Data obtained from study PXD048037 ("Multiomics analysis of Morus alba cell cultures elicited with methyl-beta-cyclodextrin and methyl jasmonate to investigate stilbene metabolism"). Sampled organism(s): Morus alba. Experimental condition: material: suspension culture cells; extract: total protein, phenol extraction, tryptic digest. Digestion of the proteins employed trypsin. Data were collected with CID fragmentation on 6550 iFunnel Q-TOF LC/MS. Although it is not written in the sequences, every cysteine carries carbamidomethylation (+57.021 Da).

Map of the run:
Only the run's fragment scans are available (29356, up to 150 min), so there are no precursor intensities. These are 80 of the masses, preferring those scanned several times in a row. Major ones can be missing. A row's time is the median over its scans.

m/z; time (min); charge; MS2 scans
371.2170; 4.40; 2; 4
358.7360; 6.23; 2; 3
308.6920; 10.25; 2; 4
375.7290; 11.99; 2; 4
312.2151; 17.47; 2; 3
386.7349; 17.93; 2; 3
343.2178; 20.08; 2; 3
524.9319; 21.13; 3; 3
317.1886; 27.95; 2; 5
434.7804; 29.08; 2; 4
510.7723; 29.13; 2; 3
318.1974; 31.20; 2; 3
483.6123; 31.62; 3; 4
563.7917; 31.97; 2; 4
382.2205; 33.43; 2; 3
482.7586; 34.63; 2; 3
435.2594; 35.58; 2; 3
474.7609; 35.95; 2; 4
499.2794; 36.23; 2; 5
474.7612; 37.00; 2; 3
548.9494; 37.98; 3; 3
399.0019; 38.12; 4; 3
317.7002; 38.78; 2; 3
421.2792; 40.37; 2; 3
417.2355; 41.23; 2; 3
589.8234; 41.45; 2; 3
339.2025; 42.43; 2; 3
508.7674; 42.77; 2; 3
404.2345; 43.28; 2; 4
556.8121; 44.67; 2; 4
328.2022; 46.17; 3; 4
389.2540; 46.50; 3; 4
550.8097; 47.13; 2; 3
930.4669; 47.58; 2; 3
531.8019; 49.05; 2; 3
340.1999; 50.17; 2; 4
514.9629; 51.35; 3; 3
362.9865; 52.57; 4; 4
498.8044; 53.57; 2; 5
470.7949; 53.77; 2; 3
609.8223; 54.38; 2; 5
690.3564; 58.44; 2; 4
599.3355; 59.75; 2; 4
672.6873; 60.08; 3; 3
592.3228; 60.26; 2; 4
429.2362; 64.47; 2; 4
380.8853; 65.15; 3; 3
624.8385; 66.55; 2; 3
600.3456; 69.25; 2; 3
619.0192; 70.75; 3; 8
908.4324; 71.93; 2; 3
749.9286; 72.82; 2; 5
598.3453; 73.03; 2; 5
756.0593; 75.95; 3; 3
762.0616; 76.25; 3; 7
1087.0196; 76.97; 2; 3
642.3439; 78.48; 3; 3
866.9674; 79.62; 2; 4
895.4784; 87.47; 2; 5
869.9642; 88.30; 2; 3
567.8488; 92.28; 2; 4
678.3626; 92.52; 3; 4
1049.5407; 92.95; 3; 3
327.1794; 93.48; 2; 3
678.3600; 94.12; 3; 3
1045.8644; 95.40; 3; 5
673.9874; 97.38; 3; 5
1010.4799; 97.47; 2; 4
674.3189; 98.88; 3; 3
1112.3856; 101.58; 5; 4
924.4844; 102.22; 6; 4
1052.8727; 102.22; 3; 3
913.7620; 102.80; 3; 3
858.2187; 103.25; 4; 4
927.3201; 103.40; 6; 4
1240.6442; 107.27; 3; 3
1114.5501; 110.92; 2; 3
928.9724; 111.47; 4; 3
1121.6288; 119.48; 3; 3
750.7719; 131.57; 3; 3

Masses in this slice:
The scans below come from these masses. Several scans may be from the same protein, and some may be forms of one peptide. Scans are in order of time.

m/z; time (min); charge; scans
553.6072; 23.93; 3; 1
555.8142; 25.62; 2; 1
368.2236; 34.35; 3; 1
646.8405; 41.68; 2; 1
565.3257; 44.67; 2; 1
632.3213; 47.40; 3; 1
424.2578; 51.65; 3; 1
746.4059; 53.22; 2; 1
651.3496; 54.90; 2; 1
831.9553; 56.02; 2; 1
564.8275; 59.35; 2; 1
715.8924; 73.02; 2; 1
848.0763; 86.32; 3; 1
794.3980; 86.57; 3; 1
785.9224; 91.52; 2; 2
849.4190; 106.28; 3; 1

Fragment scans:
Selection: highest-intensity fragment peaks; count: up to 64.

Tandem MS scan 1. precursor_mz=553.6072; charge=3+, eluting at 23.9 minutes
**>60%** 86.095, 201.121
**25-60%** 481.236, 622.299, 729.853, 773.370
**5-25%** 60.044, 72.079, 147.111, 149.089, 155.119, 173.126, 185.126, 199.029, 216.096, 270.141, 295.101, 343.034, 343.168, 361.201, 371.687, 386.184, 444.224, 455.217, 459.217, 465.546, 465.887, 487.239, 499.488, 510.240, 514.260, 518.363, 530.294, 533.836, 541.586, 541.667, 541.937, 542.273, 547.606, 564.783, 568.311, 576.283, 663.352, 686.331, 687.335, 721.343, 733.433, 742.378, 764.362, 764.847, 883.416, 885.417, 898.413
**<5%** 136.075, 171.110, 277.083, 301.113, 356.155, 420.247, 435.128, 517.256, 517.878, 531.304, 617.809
Assignments: 530.294 [y_5] | 742.378 [y_7 +PD] | 371.687 [y_7 2+] | 514.260 [y_9 2+ +ER] | 564.783 [y_10 2+ +T] | 622.299 [y_11 2+ +D] | 686.331 [y_12 2+ +Q] | 729.853 [y_13 2+ +S] | 773.370 [y_14 2+ +S] | 201.121 [b_2 +LS] | 459.217 [b_8 2+] | 343.168 [y_3-NH3] | 721.343 [y_13-NH3 2+] | 764.362 [y_14-H2O 2+] | 764.847 [y_14-NH3 2+] | 270.141 [b_3-H2O] | 173.126 [a_2] | 547.606 [precursor-H2O 3+] | 171.110 [internal LG] | 216.096 [internal SQ] | 60.044 [Imm-S] | 86.095 [Imm-L/I]
Potential peptides:
1. LSSQDTERPDLGNAR, 99%

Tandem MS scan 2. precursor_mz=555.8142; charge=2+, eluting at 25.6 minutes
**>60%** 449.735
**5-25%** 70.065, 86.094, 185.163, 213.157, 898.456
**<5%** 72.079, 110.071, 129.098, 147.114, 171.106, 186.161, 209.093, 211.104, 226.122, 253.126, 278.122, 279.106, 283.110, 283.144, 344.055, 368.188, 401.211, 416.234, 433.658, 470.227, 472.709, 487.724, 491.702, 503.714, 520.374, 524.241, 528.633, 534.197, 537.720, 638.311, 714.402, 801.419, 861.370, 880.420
Assignments: 147.114 [y_1 +K] | 801.419 [y_8] | 401.211 [y_8 2+] | 898.456 [y_9 +P] | 449.735 [y_9 2+] | 213.157 [b_2 +LV] | 185.163 [a_2] | 470.227 [internal PTEAA] | 70.065 [Imm-P] | 72.079 [Imm-V] | 86.094 [Imm-L/I]
Potential peptides:
1. LVPPTEAAANK, 75%
2. another sequence or form, 25%

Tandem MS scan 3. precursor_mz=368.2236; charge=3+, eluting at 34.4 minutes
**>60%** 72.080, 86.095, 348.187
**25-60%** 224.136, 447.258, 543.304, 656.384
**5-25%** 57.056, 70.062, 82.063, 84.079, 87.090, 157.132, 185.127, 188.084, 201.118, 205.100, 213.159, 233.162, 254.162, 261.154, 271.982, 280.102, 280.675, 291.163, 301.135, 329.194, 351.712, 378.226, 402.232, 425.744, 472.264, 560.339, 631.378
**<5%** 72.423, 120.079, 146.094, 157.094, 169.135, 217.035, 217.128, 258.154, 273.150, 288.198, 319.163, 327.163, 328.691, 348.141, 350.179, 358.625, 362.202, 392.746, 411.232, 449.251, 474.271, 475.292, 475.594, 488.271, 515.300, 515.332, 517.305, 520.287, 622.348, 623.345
Assignments: none made
Potential peptides: no confident match

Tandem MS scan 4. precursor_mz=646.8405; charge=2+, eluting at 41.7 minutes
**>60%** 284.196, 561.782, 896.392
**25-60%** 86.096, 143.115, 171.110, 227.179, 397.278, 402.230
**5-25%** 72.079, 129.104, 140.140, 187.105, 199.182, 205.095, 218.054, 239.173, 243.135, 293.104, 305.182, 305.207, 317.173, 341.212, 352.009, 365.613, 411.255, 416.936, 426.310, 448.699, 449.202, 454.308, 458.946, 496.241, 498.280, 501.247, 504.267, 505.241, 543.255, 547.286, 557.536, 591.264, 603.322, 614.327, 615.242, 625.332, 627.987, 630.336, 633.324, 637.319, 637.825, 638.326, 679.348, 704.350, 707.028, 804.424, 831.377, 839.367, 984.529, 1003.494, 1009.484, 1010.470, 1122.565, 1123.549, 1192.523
Assignments: 305.182 [y_3 +GTK] | 402.230 [y_4 +P] | 679.348 [y_6 +NY] | 839.367 [y_7 +C] | 896.392 [y_8 +G] | 448.699 [y_8 2+] | 1009.484 [y_9 +I] | 505.241 [y_9 2+] | 1122.565 [y_10 +L] | 561.782 [y_10 2+] | 171.110 [b_2 +AV] | 284.196 [b_3 +L] | 397.278 [b_4 +I] | 454.308 [b_5 +G] | 614.327 [b_6 +C] | 129.104 [y_1-H2O] | 547.286 [y_5-H2O] | 496.241 [y_9-H2O 2+] | 143.115 [a_2] | 426.310 [a_5] | 637.825 [precursor-H2O 2+] | 638.326 [precursor-NH3 2+] | 72.079 [Imm-V] | 86.096 [Imm-L/I]
Potential peptides:
1. AVLIGCNYPGTK, 99%

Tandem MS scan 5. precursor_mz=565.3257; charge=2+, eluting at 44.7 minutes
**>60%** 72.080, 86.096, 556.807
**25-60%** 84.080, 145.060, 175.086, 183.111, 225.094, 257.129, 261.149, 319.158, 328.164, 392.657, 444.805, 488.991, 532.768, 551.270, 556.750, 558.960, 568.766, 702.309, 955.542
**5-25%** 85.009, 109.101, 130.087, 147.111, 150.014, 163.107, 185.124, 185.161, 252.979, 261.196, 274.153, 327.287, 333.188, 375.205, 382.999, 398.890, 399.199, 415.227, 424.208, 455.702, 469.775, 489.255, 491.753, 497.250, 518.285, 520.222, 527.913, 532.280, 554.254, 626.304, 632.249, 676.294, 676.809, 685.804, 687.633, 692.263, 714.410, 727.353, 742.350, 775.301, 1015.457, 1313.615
Assignments: none made
Potential peptides: not identified

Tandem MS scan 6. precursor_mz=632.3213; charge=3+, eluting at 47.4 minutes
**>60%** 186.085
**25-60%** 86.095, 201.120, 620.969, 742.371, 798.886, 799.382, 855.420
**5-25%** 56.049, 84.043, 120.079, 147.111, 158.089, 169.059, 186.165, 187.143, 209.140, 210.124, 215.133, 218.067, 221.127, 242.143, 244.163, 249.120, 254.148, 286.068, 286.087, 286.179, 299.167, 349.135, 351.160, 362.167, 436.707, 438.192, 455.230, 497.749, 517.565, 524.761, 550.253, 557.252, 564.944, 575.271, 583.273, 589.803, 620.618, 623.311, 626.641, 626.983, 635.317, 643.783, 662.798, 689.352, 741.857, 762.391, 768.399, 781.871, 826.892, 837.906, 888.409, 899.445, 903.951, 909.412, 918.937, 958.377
Assignments: 147.111 [y_1 +K] | 762.391 [y_7] | 899.445 [y_8 +H] | 575.271 [y_10 2+ +SY] | 741.857 [y_13 2+ +GYL] | 855.420 [y_15 2+ +LN] | 186.085 [b_2 +AN] | 299.167 [b_3 +L] | 169.059 [b_2-NH3] | 158.089 [a_2] | 84.043 [Imm-E-H2O] | 86.095 [Imm-L/I]
Potential peptides:
1. ANLNGYLSYHTGQSLEK, 90%

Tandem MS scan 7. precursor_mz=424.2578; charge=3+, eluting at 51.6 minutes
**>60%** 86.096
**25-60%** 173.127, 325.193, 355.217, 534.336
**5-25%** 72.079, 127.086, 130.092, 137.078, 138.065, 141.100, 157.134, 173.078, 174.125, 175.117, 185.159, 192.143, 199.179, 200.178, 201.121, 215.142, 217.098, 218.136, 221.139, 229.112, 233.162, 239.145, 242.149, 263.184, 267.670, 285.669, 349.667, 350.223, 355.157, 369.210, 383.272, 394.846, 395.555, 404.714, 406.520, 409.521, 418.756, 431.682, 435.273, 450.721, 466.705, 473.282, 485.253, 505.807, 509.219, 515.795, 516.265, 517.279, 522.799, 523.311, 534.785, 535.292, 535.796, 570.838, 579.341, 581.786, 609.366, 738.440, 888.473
Assignments: 175.117 [y_1 +R] | 435.273 [y_3 +IF] | 218.136 [y_3 2+] | 534.336 [y_4 +V] | 267.670 [y_4 2+] | 888.473 [y_8] | 522.799 [y_9 2+ +R] | 579.341 [y_10 2+ +L] | 383.272 [b_3 +ILR] | 192.143 [b_3 2+] | 609.366 [b_5 +PE] | 369.210 [b_7 2+ +GA] | 418.756 [b_8 2+ +V] | 570.838 [y_10-NH3 2+] | 325.193 [b_6-NH3 2+] | 199.179 [a_2] | 355.157 [internal PEGA] | 72.079 [Imm-V] | 86.096 [Imm-L/I]
Potential peptides:
1. ILRPEGAVIFR, 99%

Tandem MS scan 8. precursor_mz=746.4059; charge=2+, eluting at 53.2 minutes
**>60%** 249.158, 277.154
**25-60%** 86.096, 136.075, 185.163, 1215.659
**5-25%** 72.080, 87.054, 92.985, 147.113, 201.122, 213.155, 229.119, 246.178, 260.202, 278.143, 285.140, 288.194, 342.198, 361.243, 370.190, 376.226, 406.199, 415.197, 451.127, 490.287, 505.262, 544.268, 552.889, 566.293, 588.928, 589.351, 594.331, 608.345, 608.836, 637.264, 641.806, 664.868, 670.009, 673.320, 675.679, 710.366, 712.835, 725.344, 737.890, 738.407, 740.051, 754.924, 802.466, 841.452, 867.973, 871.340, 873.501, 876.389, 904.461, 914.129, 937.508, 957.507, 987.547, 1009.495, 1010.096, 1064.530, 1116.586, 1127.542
Assignments: 147.113 [y_1 +K] | 361.243 [y_3 +TI] | 490.287 [y_4 +E] | 589.351 [y_5 +V] | 802.466 [y_7 +NV] | 873.501 [y_8 +A] | 987.547 [y_9 +N] | 1116.586 [y_10 +E] | 1215.659 [y_11 +V] | 664.868 [y_12 2+ +I] | 277.154 [b_2 +YI] | 376.226 [b_3 +V] | 505.262 [b_4 +E] | 673.320 [b_6-NH3] | 249.158 [a_2] | 737.890 [precursor-NH3 2+] | 201.122 [internal VE-CO] | 229.119 [internal VE] | 342.198 [internal IVE] | 72.080 [Imm-V] | 86.096 [Imm-L/I] | 87.054 [Imm-N] | 136.075 [Imm-Y]
Potential peptides:
1. YIVENANVVETIK, 99%

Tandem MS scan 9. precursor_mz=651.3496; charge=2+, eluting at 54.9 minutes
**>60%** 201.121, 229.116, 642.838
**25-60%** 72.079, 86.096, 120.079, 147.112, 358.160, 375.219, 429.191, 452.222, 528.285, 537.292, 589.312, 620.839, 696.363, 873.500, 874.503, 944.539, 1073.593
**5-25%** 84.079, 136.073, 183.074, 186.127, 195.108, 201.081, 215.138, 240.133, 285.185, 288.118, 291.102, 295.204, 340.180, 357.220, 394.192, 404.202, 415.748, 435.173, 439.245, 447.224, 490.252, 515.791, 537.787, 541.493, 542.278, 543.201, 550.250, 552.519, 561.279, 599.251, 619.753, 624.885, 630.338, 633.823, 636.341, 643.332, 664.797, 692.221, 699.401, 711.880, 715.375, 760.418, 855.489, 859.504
Assignments: 147.112 [y_1 +K] | 760.418 [y_7] | 873.500 [y_8 +L] | 944.539 [y_9 +A] | 1073.593 [y_10 +E] | 537.292 [y_10 2+] | 229.116 [b_2 +ID] | 358.160 [b_3 +E] | 429.191 [b_4 +A] | 542.278 [b_5 +L] | 855.489 [y_8-H2O] | 528.285 [y_10-H2O 2+] | 201.121 [a_2] | 642.838 [precursor-NH3 2+] | 72.079 [Imm-V] | 84.079 [Imm-K-NH3] | 86.096 [Imm-L/I] | 874.503 [y_8 13C]
Potential peptides:
1. IDEALSSPVSRK, 75%
2. another sequence or form, 25%

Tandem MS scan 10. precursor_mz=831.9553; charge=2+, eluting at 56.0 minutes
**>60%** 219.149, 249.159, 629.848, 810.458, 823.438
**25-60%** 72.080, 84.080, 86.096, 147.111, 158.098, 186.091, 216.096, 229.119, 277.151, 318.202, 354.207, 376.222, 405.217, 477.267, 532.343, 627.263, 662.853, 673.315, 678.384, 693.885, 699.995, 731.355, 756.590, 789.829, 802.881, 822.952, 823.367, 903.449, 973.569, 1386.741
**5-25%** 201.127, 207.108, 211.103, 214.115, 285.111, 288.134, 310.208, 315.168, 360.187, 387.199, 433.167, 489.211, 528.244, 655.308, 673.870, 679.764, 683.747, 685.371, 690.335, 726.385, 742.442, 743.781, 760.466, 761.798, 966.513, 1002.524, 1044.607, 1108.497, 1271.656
Relative to scan 8, the neutral mass is about 171.10 Da heavier. The peaks in common include scan 8's b_2, b_3 and y_1. Moved by the same mass: scan 8's y_3 to 532.343 (y_4 here), y_5 to 760.466 (y_6 here), y_7 to 973.569 (y_8 here), y_8 to 1044.607 (y_9 here), y_11 to 1386.741 (y_12 here).
Assignments: 147.111 [y_1 +K] | 532.343 [y_4 +TIK(carb)] | 760.466 [y_6 +VE] | 973.569 [y_8 +NV] | 1044.607 [y_9 +A] | 1386.741 [y_12 +VEN] | 693.885 [y_12 2+] | 277.151 [b_2 +YI] | 376.222 [b_3 +V] | 690.335 [b_6 +ENA] | 903.449 [b_8 +NV] | 1002.524 [b_9 +V] | 742.442 [y_6-H2O] | 685.371 [y_12-NH3 2+] | 673.315 [b_6-NH3] | 249.159 [a_2] | 822.952 [precursor-H2O 2+] | 823.438 [precursor-NH3 2+] | 72.080 [Imm-V] | 84.080 [Imm-K-NH3] | 86.096 [Imm-L/I]
Potential peptides:
1. YIVENANVVETIK(carb)K, 80%
2. YIVENANVVETIKK(carb), 5%
3. another sequence or form, 15%
Too few site-determining ions to place the modification firmly.

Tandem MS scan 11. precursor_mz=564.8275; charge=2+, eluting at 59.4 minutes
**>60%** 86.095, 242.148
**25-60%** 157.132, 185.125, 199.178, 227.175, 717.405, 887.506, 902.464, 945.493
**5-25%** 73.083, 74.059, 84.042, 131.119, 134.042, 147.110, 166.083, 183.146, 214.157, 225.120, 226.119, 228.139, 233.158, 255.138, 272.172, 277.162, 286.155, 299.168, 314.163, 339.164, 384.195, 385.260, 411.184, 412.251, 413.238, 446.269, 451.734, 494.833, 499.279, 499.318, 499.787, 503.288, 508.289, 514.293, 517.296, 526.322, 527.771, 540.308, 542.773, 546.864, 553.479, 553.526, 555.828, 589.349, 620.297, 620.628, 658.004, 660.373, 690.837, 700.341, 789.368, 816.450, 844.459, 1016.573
Assignments: 272.172 [y_2 +PR] | 385.260 [y_3 +I] | 589.349 [y_5 +GF] | 660.373 [y_6 +A] | 717.405 [y_7 +G] | 887.506 [y_9 +GI] | 508.289 [y_10 2+ +Q] | 242.148 [b_2 +IQ] | 299.168 [b_3 +G] | 412.251 [b_4 +I] | 540.308 [b_6 +GA] | 225.120 [b_2-NH3] | 214.157 [a_2] | 555.828 [precursor-H2O 2+] | 86.095 [Imm-L/I]
Potential peptides:
1. IQGIGAGFIPR, 99%

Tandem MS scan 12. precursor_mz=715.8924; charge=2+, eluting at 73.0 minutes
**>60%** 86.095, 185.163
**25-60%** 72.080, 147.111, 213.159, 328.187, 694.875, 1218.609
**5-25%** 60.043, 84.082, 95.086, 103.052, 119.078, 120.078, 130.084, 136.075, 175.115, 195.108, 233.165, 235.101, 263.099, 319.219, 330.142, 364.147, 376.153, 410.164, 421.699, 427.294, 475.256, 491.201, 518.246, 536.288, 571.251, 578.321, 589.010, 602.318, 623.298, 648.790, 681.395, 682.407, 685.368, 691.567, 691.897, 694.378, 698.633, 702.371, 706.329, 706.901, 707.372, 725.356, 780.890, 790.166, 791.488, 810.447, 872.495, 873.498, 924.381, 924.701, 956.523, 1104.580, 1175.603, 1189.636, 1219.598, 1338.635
Assignments: 147.111 [y_1 +K] | 681.395 [y_5] | 956.523 [y_7 +FQ] | 1218.609 [y_9 +DF] | 213.159 [b_2 +IV] | 328.187 [b_3 +D] | 475.256 [b_4 +F] | 185.163 [a_2] | 707.372 [precursor-NH3 2+] | 72.080 [Imm-V] | 84.082 [Imm-K-NH3] | 86.095 [Imm-L/I] | 120.078 [Imm-F] | 136.075 [Imm-Y]
Potential peptides:
1. IVDFFQSK(carb)YLK, 85%
2. IVDFFQSKYLK(carb), 5%
Too few site-determining ions to place the modification firmly.

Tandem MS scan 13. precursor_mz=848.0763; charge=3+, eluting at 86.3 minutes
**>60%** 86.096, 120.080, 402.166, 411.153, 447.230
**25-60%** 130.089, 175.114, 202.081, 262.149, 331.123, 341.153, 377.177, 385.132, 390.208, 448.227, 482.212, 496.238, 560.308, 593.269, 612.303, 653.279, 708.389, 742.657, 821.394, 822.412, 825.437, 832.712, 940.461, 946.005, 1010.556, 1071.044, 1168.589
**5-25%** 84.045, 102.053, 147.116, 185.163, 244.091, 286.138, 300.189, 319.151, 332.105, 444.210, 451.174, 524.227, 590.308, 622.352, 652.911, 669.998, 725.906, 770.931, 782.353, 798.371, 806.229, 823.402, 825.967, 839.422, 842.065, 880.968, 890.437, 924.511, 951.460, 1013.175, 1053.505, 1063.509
Assignments: 262.149 [y_2 +SR] | 390.208 [y_3 +Q] | 447.230 [y_4 +G] | 560.308 [y_5 +I] | 822.412 [y_7 +DF] | 951.460 [y_8 +E] | 593.269 [y_10 2+ +FS] | 202.081 [b_2 +SN] | 331.123 [b_3 +E] | 402.166 [b_4 +A] | 612.303 [b_6 +PI] | 940.461 [b_9 +TQV] | 1168.589 [b_11 +DL] | 385.132 [b_4-NH3] | 823.402 [b_8-H2O] | 842.065 [precursor-NH3 3+] | 244.091 [internal NE] | 332.105 [internal SED] | 444.210 [internal TQVD] | 84.045 [Imm-E-H2O] | 86.096 [Imm-L/I] | 102.053 [Imm-E] | 120.080 [Imm-F]
Potential peptides:
1. SNEAPITQVDLSTFSEDFIGQSR as its M+1 isotope, 99%

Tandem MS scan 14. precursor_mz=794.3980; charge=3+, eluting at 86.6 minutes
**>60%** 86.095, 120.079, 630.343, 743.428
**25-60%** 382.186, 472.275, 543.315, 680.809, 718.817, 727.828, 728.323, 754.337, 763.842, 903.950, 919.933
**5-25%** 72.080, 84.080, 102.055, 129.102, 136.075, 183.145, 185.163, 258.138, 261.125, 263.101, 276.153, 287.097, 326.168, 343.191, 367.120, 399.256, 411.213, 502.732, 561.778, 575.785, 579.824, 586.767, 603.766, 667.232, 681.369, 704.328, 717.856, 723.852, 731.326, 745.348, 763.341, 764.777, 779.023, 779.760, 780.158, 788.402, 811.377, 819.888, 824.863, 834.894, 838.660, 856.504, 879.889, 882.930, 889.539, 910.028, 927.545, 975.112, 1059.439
Assignments: 276.153 [y_2 +EK] | 472.275 [y_4 +PV] | 543.315 [y_5 +A] | 630.343 [y_6 +S] | 743.428 [y_7 +I] | 856.504 [y_8 +L] | 927.545 [y_9 +A] | 1059.439 [b_10] | 603.766 [b_11 2+ +F] | 727.828 [b_13 2+ +FT] | 763.341 [b_14 2+ +A] | 819.888 [b_15 2+ +L] | 919.933 [b_17 2+ +IS] | 129.102 [y_1-H2O] | 579.824 [y_11-NH3 2+] | 718.817 [b_13-H2O 2+] | 754.337 [b_14-H2O 2+] | 811.377 [b_15-NH3 2+] | 788.402 [precursor-H2O 3+] | 263.101 [internal DF] | 326.168 [internal PVE] | 399.256 [internal TALI] | 72.080 [Imm-V] | 84.080 [Imm-K-NH3] | 86.095 [Imm-L/I] | 102.055 [Imm-E] | 120.079 [Imm-F] | 728.323 [b_13 2+ 13C]
Potential peptides:
1. TGNELAKDDDFFTALISAPVEK, 90%

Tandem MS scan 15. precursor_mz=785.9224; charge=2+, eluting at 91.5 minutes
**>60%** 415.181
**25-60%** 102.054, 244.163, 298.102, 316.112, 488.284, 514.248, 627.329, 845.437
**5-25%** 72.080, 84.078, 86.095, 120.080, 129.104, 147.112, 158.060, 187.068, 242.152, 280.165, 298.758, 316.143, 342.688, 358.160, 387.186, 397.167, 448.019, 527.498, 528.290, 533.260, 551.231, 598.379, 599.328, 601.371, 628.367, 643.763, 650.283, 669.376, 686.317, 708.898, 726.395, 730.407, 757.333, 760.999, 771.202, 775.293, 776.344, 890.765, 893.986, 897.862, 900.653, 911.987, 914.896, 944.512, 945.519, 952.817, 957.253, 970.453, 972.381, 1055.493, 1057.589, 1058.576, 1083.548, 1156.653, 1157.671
Assignments: 147.112 [y_1 +K] | 244.163 [y_2 +P] | 488.284 [y_4 +PF] | 601.371 [y_5 +I] | 730.407 [y_6 +E] | 845.437 [y_7 +D] | 944.512 [y_8 +V] | 1057.589 [y_9 +I] | 1156.653 [y_10 +V] | 628.367 [y_11 2+ +V] | 187.068 [b_2 +(ac)-GS] | 316.112 [b_3 +E] | 415.181 [b_4 +V] | 514.248 [b_5 +V] | 627.329 [b_6 +I] | 726.395 [b_7 +V] | 970.453 [b_9 +DE] | 1083.548 [b_10 +I] | 298.102 [b_3-H2O] | 397.167 [b_4-H2O] | 387.186 [a_4] | 358.160 [internal DEI] | 72.080 [Imm-V] | 86.095 [Imm-L/I] | 102.054 [Imm-E] | 120.080 [Imm-F] | 945.519 [y_8 13C]
Potential peptides:
1. (ac)-GSEVVIVDEIPFPK, 99%

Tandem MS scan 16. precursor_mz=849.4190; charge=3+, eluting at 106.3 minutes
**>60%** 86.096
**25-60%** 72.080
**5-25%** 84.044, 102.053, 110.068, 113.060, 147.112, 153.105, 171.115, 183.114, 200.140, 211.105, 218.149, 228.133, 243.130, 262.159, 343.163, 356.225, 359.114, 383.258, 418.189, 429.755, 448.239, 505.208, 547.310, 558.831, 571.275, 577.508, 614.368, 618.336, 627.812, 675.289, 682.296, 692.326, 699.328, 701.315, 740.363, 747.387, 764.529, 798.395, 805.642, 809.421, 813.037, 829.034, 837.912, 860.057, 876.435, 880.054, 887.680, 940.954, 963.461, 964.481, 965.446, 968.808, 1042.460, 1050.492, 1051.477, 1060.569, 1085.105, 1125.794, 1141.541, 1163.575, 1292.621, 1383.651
Assignments: 147.112 [y_1 +K] | 218.149 [y_2 +A] | 448.239 [y_4 +ET] | 547.310 [y_5 +V] | 618.336 [y_6 +A] | 747.387 [y_7 +E] | 876.435 [y_8 +E] | 963.461 [y_9 +S] | 1050.492 [y_10 +S] | 1163.575 [y_11 +I] | 1292.621 [y_12 +E] | 228.133 [b_2 +NL] | 343.163 [b_3 +D] | 699.328 [b_6 +QDI] | 798.395 [b_7 +V] | 1042.460 [b_9 +DE] | 1141.541 [b_10 +V] | 1383.651 [b_12 +IE] | 211.105 [b_2-NH3] | 682.296 [b_6-NH3] | 200.140 [a_2] | 72.080 [Imm-V] | 84.044 [Imm-E-H2O] | 86.096 [Imm-L/I] | 102.053 [Imm-E]
Potential peptides:
1. NLDQDIVDEVIEISSEEAVETAK, 99%

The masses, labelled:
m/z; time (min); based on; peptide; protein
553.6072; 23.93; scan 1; LSSQDTERPDLGNAR; Electron transfer flavoprotein alpha subunit C-terminal domain-containing protein (W9SFV2)
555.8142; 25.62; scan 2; LVPPTEAAANK (uncertain); Ran-specific GTPase-activating protein 2 (W9S4T9), if the peptide is right
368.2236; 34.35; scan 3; unassigned; -
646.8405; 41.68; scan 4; AVLIGCNYPGTK; Peptidase C14 caspase domain-containing protein (W9QR00)
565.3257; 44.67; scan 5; unassigned; -
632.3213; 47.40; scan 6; ANLNGYLSYHTGQSLEK; ATP-dependent Clp protease proteolytic subunit (W9QCW7)
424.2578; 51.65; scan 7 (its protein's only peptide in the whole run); ILRPEGAVIFR; Methyltransferase (W9QNF8) (rests on one peptide)
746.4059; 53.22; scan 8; YIVENANVVETIK; CHI3
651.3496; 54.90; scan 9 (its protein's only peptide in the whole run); IDEALSSPVSRK (uncertain); Uncharacterized protein (W9QT18), if the peptide is right (rests on one peptide)
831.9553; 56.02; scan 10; YIVENANVVETIK(carb)K (site uncertain); CHI3
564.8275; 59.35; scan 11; IQGIGAGFIPR; Cysteine synthase (W9RQQ6)
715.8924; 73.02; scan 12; IVDFFQSK(carb)YLK (site uncertain); CHI3
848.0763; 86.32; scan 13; SNEAPITQVDLSTFSEDFIGQSR as its M+1 isotope; Electron transfer flavoprotein alpha subunit C-terminal domain-containing protein (W9SFV2)
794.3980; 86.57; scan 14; TGNELAKDDDFFTALISAPVEK; CHI3
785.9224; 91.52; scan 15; (ac)-GSEVVIVDEIPFPK; CHI3
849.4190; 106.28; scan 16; NLDQDIVDEVIEISSEEAVETAK; Cysteine synthase (W9RQQ6)

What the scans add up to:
- Scans 1 and 13: 2 peptides of Electron transfer flavoprotein alpha subunit C-terminal domain-containing protein (L484_000227, W9SFV2, Morus notabilis). These scans cover residues 20-42 and 46-60 of its 178 residues.
- Scans 8, 10, 12, 14 and 15: 5 peptides of Chalcone-flavonone isomerase family protein (CHI3, A0A0M4KLL4, Morus alba). These scans cover residues 2-15, 64-85, 129-139 and 169-182 of its 208 residues.
- Scans 11 and 16: 2 peptides of Cysteine synthase (L484_020384, W9RQQ6, Morus notabilis). These scans cover residues 299-332 of its 414 residues.